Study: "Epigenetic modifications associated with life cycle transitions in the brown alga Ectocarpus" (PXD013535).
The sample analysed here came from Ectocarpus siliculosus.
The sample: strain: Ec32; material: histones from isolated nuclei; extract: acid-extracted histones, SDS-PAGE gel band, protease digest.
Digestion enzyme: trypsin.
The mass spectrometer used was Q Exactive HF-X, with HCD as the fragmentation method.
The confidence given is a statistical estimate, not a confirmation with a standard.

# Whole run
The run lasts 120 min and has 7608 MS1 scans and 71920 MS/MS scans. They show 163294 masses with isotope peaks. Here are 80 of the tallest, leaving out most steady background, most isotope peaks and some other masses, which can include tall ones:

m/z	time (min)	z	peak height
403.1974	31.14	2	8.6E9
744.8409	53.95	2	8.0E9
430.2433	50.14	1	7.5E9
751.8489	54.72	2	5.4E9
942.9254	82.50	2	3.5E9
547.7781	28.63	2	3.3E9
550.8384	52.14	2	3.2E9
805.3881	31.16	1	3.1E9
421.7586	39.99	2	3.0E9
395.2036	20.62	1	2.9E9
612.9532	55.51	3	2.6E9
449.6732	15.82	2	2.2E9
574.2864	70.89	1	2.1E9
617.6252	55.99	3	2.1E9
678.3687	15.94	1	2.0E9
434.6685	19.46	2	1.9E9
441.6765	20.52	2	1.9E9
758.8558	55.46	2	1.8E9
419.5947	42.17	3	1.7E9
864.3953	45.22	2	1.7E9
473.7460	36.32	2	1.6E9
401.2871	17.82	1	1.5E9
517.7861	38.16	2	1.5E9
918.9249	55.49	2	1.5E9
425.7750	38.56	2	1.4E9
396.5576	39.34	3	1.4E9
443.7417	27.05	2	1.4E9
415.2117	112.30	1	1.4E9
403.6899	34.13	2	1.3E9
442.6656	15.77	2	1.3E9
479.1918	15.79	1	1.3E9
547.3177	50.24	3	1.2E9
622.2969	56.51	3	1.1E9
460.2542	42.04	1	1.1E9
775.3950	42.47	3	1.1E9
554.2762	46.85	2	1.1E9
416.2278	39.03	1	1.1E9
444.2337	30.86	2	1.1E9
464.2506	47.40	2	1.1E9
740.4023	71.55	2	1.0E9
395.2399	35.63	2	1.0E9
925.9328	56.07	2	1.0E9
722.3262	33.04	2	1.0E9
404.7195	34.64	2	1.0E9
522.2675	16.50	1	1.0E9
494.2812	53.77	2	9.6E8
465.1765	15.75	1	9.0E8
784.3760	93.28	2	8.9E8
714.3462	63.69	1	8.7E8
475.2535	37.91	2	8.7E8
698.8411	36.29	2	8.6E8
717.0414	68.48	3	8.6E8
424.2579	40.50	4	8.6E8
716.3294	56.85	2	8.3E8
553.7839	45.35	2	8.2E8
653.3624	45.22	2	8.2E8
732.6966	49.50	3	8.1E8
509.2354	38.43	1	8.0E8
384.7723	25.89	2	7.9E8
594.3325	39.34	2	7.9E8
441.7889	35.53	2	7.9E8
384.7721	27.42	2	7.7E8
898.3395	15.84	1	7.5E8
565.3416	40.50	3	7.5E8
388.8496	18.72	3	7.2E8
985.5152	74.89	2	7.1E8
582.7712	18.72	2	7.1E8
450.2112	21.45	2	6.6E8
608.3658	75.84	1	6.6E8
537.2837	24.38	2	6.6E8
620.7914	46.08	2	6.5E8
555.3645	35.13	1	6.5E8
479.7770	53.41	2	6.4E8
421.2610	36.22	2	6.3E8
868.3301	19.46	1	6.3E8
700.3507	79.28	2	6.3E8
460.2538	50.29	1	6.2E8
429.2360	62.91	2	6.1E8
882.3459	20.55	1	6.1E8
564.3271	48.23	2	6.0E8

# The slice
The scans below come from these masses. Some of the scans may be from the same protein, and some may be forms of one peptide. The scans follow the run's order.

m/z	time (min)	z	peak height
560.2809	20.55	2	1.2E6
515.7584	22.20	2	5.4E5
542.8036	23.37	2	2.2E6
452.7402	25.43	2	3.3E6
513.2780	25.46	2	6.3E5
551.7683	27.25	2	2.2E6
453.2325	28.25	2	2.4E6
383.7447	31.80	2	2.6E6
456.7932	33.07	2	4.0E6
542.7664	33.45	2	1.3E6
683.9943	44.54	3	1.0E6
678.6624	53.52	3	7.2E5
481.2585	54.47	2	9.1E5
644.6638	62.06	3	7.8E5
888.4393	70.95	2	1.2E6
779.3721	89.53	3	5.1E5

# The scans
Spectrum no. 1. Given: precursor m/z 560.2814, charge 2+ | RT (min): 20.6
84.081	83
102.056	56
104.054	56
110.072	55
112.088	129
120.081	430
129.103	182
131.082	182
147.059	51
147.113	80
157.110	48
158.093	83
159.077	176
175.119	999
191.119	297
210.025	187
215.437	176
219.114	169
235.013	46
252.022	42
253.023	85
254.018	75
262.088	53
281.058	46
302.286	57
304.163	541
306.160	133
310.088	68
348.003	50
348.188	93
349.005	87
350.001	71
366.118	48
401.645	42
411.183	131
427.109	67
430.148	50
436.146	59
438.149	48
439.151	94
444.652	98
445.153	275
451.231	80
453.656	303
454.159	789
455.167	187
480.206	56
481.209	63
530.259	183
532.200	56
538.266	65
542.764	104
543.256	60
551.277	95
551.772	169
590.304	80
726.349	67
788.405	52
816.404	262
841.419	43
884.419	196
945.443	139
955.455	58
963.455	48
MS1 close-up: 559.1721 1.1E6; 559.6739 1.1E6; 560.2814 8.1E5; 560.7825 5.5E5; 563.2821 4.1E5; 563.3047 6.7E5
Fragment matches:
  102.056 Imm-E
  112.088 Imm-R-NH3
  120.081 Imm-F
  131.082 internal-GT-CO
  157.110 y1-H2O
  158.093 y1-NH3
  159.077 internal-GT
  175.119 y1
  191.119 a2
  219.114 b2
  304.163 y2
  451.231 y8^2
  530.259 y4
  551.277 precursor-H2O^2
  551.772 precursor-NH3^2
  590.304 b6
  726.349 y6-NH3
  788.405 a8
  816.404 b8
  884.419 y8-NH3
  945.443 b9
  955.455 y9-NH3
Peptide: FAGTGRPEER - 60%

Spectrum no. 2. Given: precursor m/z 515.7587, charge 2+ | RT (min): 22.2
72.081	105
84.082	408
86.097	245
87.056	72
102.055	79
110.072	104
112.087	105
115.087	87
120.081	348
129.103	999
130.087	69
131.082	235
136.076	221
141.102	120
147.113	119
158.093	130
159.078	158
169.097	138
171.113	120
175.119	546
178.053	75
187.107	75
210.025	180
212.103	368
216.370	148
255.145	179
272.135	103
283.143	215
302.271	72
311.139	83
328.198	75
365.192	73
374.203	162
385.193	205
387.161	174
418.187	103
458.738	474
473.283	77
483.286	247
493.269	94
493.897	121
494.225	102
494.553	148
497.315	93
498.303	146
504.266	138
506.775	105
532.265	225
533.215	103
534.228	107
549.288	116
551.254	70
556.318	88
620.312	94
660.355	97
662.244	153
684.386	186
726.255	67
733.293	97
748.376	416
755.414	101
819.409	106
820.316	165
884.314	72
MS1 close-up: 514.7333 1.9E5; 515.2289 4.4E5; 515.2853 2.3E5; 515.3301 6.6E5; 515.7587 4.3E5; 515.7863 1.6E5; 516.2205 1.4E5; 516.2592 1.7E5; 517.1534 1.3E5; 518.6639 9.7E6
Fragment matches:
  72.081 Imm-V
  87.056 a2
  112.087 Imm-R-NH3
  158.093 y1-NH3
  175.119 y1
  212.103 b3
  255.145 a4
  283.143 b4
  458.738 y9^2
  473.283 y4
  556.318 y5-CH4SO
  620.312 y5
  748.376 y7
  755.414 y8-CH4SO
  819.409 y8
Peptide: GGPAGAM[Oxidation]VAQR - 99%

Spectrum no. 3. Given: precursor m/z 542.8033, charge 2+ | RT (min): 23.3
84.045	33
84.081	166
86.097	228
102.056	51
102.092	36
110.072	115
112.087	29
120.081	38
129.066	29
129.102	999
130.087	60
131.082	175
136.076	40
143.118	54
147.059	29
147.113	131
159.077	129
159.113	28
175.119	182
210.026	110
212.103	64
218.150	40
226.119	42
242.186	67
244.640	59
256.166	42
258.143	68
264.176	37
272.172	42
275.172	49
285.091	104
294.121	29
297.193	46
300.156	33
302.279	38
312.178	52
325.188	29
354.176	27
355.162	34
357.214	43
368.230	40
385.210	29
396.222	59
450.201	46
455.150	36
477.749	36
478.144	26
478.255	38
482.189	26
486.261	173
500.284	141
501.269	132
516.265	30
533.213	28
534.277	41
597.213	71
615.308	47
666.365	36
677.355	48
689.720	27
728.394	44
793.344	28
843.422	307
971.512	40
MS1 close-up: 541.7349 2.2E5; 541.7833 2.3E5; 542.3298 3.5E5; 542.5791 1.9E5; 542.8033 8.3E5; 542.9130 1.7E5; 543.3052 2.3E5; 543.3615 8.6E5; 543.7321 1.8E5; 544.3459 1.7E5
Fragment matches: no ion series assigned
Peptide: unidentified

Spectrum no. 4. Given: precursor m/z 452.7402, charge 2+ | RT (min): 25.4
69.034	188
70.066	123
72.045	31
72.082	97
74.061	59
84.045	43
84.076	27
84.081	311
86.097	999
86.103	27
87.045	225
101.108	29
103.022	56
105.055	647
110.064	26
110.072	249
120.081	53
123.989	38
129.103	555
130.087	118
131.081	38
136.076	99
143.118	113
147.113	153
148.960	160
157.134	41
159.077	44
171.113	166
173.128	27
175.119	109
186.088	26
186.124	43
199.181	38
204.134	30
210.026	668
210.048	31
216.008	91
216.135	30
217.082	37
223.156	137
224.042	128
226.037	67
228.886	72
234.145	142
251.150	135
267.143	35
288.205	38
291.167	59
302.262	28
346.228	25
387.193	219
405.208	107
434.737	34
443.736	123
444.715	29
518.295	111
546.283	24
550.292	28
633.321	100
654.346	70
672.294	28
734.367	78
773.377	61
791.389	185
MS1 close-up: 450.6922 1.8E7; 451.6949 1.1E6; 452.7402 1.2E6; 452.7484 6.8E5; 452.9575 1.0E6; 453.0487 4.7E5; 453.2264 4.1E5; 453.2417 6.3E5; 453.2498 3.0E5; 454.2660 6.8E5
Fragment matches:
  74.061 Imm-T
  84.081 Imm-K-NH3
  86.097 Imm-L/I
  101.108 Imm-K
  129.103 y1-H2O
  130.087 y1-NH3
  143.118 a2
  147.113 y1
  171.113 b2
  216.135 y2-H2O
  234.145 y2
  291.167 y3
  405.208 y4
  443.736 precursor-H2O^2
  518.295 y5
  633.321 y6
  734.367 y7
  773.377 y8-H2O
  791.389 y8
Peptide: LGTDINGSK - 99%

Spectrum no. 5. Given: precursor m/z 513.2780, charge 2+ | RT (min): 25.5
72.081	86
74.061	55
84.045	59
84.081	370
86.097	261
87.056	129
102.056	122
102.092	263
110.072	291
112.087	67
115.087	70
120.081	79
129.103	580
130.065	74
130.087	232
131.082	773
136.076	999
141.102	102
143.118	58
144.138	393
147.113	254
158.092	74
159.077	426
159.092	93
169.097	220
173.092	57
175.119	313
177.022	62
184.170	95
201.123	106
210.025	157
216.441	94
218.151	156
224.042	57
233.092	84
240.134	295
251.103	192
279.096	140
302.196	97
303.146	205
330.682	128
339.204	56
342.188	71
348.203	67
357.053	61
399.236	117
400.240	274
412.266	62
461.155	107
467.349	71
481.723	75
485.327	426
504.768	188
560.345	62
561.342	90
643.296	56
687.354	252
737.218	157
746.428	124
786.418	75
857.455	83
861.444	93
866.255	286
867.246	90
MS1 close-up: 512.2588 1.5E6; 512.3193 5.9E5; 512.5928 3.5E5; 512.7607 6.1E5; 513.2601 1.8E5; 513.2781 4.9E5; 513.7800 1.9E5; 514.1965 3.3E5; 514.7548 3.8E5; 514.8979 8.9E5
Fragment matches:
  72.081 Imm-V
  86.097 Imm-L/I
  112.087 Imm-R-NH3
  141.102 a2
  158.092 y1-NH3
  169.097 b2
  175.119 y1
  240.134 b3
  339.204 b4
  504.768 precursor-NH3^2
  687.354 y9
  786.418 y10
  857.455 y11
Peptide: PAAVGGGGGGGLR - 65%

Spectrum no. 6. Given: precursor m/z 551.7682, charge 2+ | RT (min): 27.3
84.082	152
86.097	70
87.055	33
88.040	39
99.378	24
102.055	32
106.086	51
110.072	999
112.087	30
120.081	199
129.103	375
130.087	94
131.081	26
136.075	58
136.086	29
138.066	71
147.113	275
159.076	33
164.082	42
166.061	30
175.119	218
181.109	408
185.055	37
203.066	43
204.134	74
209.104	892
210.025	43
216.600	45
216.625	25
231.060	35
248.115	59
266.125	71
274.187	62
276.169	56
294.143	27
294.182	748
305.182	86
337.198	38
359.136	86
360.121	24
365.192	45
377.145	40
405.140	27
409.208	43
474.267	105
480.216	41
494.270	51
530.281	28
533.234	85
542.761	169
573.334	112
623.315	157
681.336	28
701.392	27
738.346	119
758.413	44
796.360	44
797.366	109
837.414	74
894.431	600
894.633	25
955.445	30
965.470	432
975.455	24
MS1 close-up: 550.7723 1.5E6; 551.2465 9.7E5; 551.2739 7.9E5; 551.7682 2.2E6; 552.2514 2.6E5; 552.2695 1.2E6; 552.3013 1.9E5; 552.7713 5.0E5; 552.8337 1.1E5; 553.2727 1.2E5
Fragment matches:
  88.040 Imm-D
  102.055 Imm-E
  110.072 Imm-H
  112.087 Imm-R-NH3
  120.081 Imm-F
  175.119 y1
  181.109 a2
  209.104 b2
  248.115 b3-H2O
  266.125 b3
  337.198 a4
  365.192 b4
  480.216 b5
  494.270 y4
  542.761 precursor-H2O^2
  623.315 y5
  738.346 y6
  837.414 y7
  894.431 y8
  965.470 y9
Peptide: HAGVDETFAR - 99%

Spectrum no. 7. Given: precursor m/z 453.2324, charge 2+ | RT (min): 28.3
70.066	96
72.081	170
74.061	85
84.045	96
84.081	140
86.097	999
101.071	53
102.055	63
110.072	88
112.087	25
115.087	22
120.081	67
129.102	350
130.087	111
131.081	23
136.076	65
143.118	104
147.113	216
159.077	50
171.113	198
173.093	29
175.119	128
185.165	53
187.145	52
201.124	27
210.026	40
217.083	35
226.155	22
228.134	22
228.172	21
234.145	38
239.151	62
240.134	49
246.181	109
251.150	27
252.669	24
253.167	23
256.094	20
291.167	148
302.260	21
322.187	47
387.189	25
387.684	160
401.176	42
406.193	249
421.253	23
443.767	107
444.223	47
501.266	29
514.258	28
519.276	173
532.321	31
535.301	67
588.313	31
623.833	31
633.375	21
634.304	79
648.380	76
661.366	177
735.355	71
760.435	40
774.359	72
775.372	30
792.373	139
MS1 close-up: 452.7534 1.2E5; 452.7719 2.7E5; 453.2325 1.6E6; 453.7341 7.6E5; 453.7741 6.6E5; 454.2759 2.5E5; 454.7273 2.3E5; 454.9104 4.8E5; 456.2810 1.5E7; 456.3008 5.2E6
Against scan 4, the neutral mass is about 0.98 Da heavier. Shared peaks include scan 4's b2, y1, y2 and y3. Moved by the same mass: that scan's y4 to 406.193, y5 to 519.276, y6 to 634.304, y7 to 735.355, y8 to 792.373.
Fragment matches:
  74.061 Imm-T
  84.081 Imm-K-NH3
  86.097 Imm-L/I
  129.102 y1-H2O
  130.087 y1-NH3
  131.081 internal-GT-CO
  143.118 a2
  147.113 y1
  159.077 internal-GT
  171.113 b2
  217.083 internal-TD
  234.145 y2
  291.167 y3
  387.189 b4
  387.684 y8-H2O^2
  406.193 y4
  444.223 precursor-H2O^2
  501.266 y5-H2O
  519.276 y5
  634.304 y6
  735.355 y7
  774.359 y8-H2O
  792.373 y8
Peptide: LGTDIN[Deamidated]GSK - 99%

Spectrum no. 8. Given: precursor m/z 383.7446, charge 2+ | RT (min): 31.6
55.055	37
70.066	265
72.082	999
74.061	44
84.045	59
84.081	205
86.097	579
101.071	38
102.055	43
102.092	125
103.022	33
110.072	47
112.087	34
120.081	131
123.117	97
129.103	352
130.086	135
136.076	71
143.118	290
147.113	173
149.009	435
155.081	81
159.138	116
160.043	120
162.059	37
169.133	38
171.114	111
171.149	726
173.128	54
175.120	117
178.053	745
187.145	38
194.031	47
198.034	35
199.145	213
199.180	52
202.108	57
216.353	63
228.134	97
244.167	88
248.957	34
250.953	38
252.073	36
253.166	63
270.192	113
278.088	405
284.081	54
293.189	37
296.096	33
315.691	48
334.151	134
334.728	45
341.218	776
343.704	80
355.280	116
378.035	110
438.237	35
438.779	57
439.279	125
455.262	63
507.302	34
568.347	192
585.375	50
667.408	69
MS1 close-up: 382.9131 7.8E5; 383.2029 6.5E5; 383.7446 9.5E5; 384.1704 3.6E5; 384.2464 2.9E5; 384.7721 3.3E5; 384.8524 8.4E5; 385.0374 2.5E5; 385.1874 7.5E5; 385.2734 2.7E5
Fragment matches:
  70.066 Imm-P
  72.082 Imm-V
  84.081 Imm-K-NH3
  86.097 Imm-L/I
  129.103 y1-H2O
  130.086 y1-NH3
  147.113 y1
  171.149 a2
  199.145 b2
  228.134 y4^2
  244.167 y2
  341.218 y3
  438.237 y4-NH3
  455.262 y4
  568.347 y5
  667.408 y6
Peptide: VVLNPPK - 95%

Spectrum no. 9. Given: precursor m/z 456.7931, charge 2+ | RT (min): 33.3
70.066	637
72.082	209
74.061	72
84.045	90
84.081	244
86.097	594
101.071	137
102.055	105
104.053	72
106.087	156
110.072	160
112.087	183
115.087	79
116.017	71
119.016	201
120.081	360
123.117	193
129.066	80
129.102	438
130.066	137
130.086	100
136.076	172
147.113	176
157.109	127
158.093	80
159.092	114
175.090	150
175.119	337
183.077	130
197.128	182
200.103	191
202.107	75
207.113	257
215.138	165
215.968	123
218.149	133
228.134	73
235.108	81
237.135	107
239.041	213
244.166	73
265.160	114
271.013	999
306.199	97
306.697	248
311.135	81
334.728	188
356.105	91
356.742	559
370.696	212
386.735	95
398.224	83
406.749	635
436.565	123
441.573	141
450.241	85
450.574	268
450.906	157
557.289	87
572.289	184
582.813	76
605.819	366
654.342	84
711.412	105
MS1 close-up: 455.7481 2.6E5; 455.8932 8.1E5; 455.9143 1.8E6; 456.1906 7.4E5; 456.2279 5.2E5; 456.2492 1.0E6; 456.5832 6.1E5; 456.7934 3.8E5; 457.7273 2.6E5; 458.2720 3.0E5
Fragment matches: no ion series assigned
Peptide: unassigned

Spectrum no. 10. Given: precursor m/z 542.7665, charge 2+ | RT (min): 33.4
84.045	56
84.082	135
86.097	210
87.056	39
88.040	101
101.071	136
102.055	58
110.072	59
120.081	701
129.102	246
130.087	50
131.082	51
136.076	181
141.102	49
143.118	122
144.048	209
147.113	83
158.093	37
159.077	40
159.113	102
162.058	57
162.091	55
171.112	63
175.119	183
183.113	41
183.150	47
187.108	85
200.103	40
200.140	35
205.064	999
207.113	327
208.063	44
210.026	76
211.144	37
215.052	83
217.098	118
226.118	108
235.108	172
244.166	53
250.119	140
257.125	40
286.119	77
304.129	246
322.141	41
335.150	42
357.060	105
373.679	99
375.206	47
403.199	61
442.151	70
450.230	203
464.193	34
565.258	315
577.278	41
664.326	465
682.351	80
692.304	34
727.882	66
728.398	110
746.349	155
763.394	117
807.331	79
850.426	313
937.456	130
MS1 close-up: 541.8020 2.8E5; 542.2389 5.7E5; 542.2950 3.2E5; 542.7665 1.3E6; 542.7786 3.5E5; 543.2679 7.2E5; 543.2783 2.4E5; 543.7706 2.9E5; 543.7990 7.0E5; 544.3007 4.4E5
Fragment matches:
  88.040 Imm-D
  120.081 Imm-F
  158.093 y1-NH3
  159.113 internal-SV-CO
  175.119 y1
  187.108 internal-SV
  207.113 a2
  217.098 b2-H2O
  235.108 b2
  304.129 b3-H2O
  322.141 b3
  403.199 b4-H2O
  450.230 y4
  565.258 y5
  664.326 y6
  763.394 y7
  850.426 y8
  937.456 y9
Peptide: FSSVVDSTSR - 99%

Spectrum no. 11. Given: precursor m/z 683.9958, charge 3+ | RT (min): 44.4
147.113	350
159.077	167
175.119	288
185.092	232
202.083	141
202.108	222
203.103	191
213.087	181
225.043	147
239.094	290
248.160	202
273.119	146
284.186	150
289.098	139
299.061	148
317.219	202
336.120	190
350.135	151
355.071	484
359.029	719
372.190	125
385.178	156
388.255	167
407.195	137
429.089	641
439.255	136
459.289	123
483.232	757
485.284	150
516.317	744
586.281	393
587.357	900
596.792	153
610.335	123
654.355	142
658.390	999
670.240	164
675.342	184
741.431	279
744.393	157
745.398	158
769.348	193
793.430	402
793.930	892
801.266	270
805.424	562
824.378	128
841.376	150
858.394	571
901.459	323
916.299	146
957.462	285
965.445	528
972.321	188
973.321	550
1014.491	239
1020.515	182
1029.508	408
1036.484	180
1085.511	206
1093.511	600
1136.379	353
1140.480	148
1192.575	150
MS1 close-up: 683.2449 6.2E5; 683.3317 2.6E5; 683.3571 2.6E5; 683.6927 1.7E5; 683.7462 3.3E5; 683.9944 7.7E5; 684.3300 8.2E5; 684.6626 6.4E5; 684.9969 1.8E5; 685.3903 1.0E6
Fragment matches:
  147.113 y1
  159.077 internal-SA
  202.083 internal-NS
  273.119 internal-NSA
  289.098 internal-GAC[Carbamidomethyl]
  317.219 y3
  372.190 internal-AVNS
  385.178 b8-H2O^2
  388.255 y4
  459.289 y5
  483.232 y10^2
  516.317 y6
  586.281 b6
  587.357 y7
  596.792 y13^2
  658.390 y8
  769.348 b8-H2O
  805.424 y9
  841.376 b9-NH3
  858.394 b9
  901.459 y10-CH4SO
  957.462 b10
  965.445 y10
  1014.491 b11
  1029.508 y12-CH4SO
  1036.484 y11
  1085.511 b12
  1093.511 y12
  1192.575 y13
Peptide: GKDDAVNSAVGAC[Carbamidomethyl]M[Oxidation]AAGAAGLK - 99%

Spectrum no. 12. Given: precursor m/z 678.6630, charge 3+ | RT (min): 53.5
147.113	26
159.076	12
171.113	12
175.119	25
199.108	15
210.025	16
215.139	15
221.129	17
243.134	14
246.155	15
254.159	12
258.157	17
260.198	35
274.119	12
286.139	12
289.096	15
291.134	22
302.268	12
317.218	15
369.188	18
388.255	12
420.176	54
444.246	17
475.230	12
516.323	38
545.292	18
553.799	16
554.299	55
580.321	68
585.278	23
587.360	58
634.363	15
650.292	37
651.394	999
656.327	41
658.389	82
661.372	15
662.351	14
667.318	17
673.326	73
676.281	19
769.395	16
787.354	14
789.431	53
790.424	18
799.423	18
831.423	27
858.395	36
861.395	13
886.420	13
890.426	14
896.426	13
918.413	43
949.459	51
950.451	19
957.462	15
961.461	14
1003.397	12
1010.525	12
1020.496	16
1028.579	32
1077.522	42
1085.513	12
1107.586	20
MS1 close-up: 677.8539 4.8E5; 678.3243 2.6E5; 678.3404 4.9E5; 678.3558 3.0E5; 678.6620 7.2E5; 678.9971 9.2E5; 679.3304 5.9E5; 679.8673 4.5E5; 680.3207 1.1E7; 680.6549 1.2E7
Relative to scan 11, this peptide measures about 16.00 Da lighter. Recurring here: that scan's b10, b12, y1, y3, y4, y6, y7 and y8. Moved by the same mass, divided by the ion's charge: that scan's y9 to 789.431, y10 to 949.459, y10^2 to 475.230, y11 to 1020.496, y12 to 1077.522.
Fragment matches:
  147.113 y1
  260.198 y2
  286.139 internal-DAV
  289.096 internal-GAC[Carbamidomethyl]
  317.218 y3
  388.255 y4
  475.230 y10^2
  516.323 y6
  587.360 y7
  658.389 y8
  787.354 b8
  789.431 y9
  858.395 b9
  949.459 y10
  957.462 b10
  1020.496 y11
  1077.522 y12
  1085.513 b12
Peptide: GKDDAVNSAVGAC[Carbamidomethyl]MAAGAAGLK - 99%

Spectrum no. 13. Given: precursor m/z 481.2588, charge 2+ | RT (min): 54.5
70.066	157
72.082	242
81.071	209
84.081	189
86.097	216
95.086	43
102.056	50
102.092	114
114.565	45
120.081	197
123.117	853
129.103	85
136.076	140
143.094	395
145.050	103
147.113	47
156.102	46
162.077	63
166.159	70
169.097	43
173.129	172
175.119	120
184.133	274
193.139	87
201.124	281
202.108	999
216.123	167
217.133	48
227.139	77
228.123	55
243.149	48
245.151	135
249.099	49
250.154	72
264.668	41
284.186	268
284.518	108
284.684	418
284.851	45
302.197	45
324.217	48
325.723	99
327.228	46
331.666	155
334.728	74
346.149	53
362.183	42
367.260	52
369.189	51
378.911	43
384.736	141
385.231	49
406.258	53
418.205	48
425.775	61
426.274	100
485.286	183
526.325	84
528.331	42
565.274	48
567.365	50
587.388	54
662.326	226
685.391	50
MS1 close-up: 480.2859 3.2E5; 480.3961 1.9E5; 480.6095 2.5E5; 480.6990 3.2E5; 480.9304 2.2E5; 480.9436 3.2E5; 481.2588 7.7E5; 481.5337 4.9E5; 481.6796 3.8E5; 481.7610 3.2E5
Fragment matches:
  70.066 Imm-P
  72.082 Imm-V
  86.097 Imm-L/I
  120.081 Imm-F
  173.129 a2
  175.119 y1
  201.124 b2
  331.666 y6^2
  418.205 y4
  565.274 y5
  662.326 y6
Peptide: SLVPFAGDR - 99%

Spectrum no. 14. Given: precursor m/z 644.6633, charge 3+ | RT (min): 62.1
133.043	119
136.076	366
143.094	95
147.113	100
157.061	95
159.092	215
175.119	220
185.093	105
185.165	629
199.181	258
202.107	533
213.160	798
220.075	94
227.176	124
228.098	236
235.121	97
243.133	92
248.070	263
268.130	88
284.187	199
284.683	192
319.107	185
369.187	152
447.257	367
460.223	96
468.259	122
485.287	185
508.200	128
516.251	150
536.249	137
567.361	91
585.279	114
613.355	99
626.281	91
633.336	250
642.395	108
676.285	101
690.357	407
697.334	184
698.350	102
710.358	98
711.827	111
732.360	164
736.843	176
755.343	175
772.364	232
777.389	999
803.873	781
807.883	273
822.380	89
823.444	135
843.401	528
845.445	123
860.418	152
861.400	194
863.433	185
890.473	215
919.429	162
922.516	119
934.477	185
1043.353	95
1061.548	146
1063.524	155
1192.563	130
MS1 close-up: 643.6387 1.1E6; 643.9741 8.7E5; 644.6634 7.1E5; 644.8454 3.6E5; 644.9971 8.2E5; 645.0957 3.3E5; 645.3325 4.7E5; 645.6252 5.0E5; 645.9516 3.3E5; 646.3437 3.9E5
Fragment matches:
  136.076 Imm-Y
  175.119 y1
  185.165 a2
  213.160 b2
  536.249 y13^3
  613.355 y4
  711.827 y11^2
  755.343 y12^2
  803.873 y13^2
  845.445 y6-H2O
  860.418 y14^2
  863.433 y6
  934.477 y7
  1063.524 y8
  1192.563 y9
Peptide: VLIPSTEEEASYFYKR - 99%

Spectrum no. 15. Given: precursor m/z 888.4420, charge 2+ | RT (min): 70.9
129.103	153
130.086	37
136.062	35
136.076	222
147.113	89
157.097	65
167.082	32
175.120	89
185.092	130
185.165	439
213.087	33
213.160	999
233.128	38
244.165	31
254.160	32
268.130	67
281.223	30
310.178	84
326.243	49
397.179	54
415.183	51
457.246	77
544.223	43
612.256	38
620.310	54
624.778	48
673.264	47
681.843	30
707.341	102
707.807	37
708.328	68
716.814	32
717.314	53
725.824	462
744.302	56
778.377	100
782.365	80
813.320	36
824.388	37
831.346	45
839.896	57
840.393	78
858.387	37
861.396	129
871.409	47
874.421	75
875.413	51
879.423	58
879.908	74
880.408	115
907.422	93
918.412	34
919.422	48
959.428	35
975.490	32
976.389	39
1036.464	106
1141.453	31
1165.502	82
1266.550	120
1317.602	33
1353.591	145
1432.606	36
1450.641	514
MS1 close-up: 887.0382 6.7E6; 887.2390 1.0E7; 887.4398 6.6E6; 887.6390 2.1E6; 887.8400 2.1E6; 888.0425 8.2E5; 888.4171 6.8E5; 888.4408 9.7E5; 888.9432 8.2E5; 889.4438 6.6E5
Against scan 14, this peptide measures about 156.10 Da lighter. Shared peaks include scan 14's b2. Moved by the same mass: scan 14's y4 to 457.246 (y3 here), y6 to 707.341 (y5 here), y7 to 778.377 (y6 here), y8 to 907.422 (y7 here), y9 to 1036.464 (y8 here).
Fragment matches:
  129.103 y1-H2O
  130.086 y1-NH3
  136.076 Imm-Y
  147.113 y1
  157.097 internal-PS-CO
  167.082 internal-PS-H2O
  185.092 internal-PS
  185.165 a2
  213.160 b2
  310.178 y2
  326.243 b3
  415.183 internal-PSTE
  457.246 y3
  544.223 internal-PSTEE
  620.310 y4
  624.778 y10-H2O^2
  673.264 internal-PSTEEE
  707.341 y5
  716.814 y12-H2O^2
  717.314 y12-NH3^2
  725.824 y12^2
  778.377 y6
  782.365 y13^2
  907.422 y7
  1036.464 y8
  1165.502 y9
  1266.550 y10
  1353.591 y11
  1450.641 y12
Peptide: VLIPSTEEEASYFYK - 99%

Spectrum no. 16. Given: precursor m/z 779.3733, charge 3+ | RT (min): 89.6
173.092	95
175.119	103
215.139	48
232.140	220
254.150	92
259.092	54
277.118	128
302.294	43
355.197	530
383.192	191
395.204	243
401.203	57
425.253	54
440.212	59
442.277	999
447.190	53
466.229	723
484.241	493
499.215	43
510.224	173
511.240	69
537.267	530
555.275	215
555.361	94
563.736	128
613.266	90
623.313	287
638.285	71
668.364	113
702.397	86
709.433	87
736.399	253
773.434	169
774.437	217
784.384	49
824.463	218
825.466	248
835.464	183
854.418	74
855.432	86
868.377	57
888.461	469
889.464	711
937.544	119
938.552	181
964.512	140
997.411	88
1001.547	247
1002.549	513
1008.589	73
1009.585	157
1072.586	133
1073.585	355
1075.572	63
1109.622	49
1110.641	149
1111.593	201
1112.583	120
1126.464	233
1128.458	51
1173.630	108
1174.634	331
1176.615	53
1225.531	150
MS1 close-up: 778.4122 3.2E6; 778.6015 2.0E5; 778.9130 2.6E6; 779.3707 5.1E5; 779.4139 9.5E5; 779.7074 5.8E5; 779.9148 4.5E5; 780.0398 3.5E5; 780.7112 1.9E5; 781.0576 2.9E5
Fragment matches:
  175.119 y1
  232.140 y2
  395.204 y3
  499.215 b9^2
  510.224 y4
  563.736 b10^2
  613.266 b11^2
  623.313 y5
  638.285 b6
  736.399 y6
  835.464 y7
  868.377 b8
  964.512 y8
  997.411 b9
  1111.593 y9
  1126.464 b10
  1225.531 b11
Peptide: NAHSVETEEEVFEVLLDYGR - 99%

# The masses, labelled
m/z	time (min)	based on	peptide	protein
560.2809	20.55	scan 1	FAGTGRPEER (uncertain)	MPDH3, if the peptide is right
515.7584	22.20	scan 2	GGPAGAM[Oxidation]VAQR	Ankyrin repeat protein (D7FH38)
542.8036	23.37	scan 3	unassigned	-
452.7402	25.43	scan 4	LGTDINGSK	TIM22
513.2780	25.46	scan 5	PAAVGGGGGGGLR (uncertain)	Ankyrin repeat protein (D7FH38), if the peptide is right
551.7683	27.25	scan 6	HAGVDETFAR	MPDH3
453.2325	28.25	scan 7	LGTDIN[Deamidated]GSK	TIM22
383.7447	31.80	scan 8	VVLNPPK	TIM22
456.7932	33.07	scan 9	unassigned	-
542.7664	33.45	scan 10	FSSVVDSTSR	MPDH3
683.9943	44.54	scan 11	GKDDAVNSAVGAC[Carbamidomethyl]M[Oxidation]AAGAAGLK	TIM22
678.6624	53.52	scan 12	GKDDAVNSAVGAC[Carbamidomethyl]MAAGAAGLK	TIM22
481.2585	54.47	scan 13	SLVPFAGDR	MPDH3
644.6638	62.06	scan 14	VLIPSTEEEASYFYKR	MPDH3
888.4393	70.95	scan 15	VLIPSTEEEASYFYK	MPDH3
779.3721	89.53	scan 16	NAHSVETEEEVFEVLLDYGR	MPDH3

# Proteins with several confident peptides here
- Scans 4, 7, 8, 11 and 12: 3 peptides of Mitochondrial import inner membrane translocase subunit TIM22 (TIM22, D7FZK2). These scans cover residues 46-52, 89-110 and 133-141 of its 162 residues.
- Scans 6, 10, 13, 14, 15 and 16: 6 peptides of Mannitol 1-phosphate dehydrogenase, partial (MPDH3, D7G793). These scans cover residues 234-258, 326-345, 351-360 and 399-408 of its 430 residues. Scan 1 may belong here too.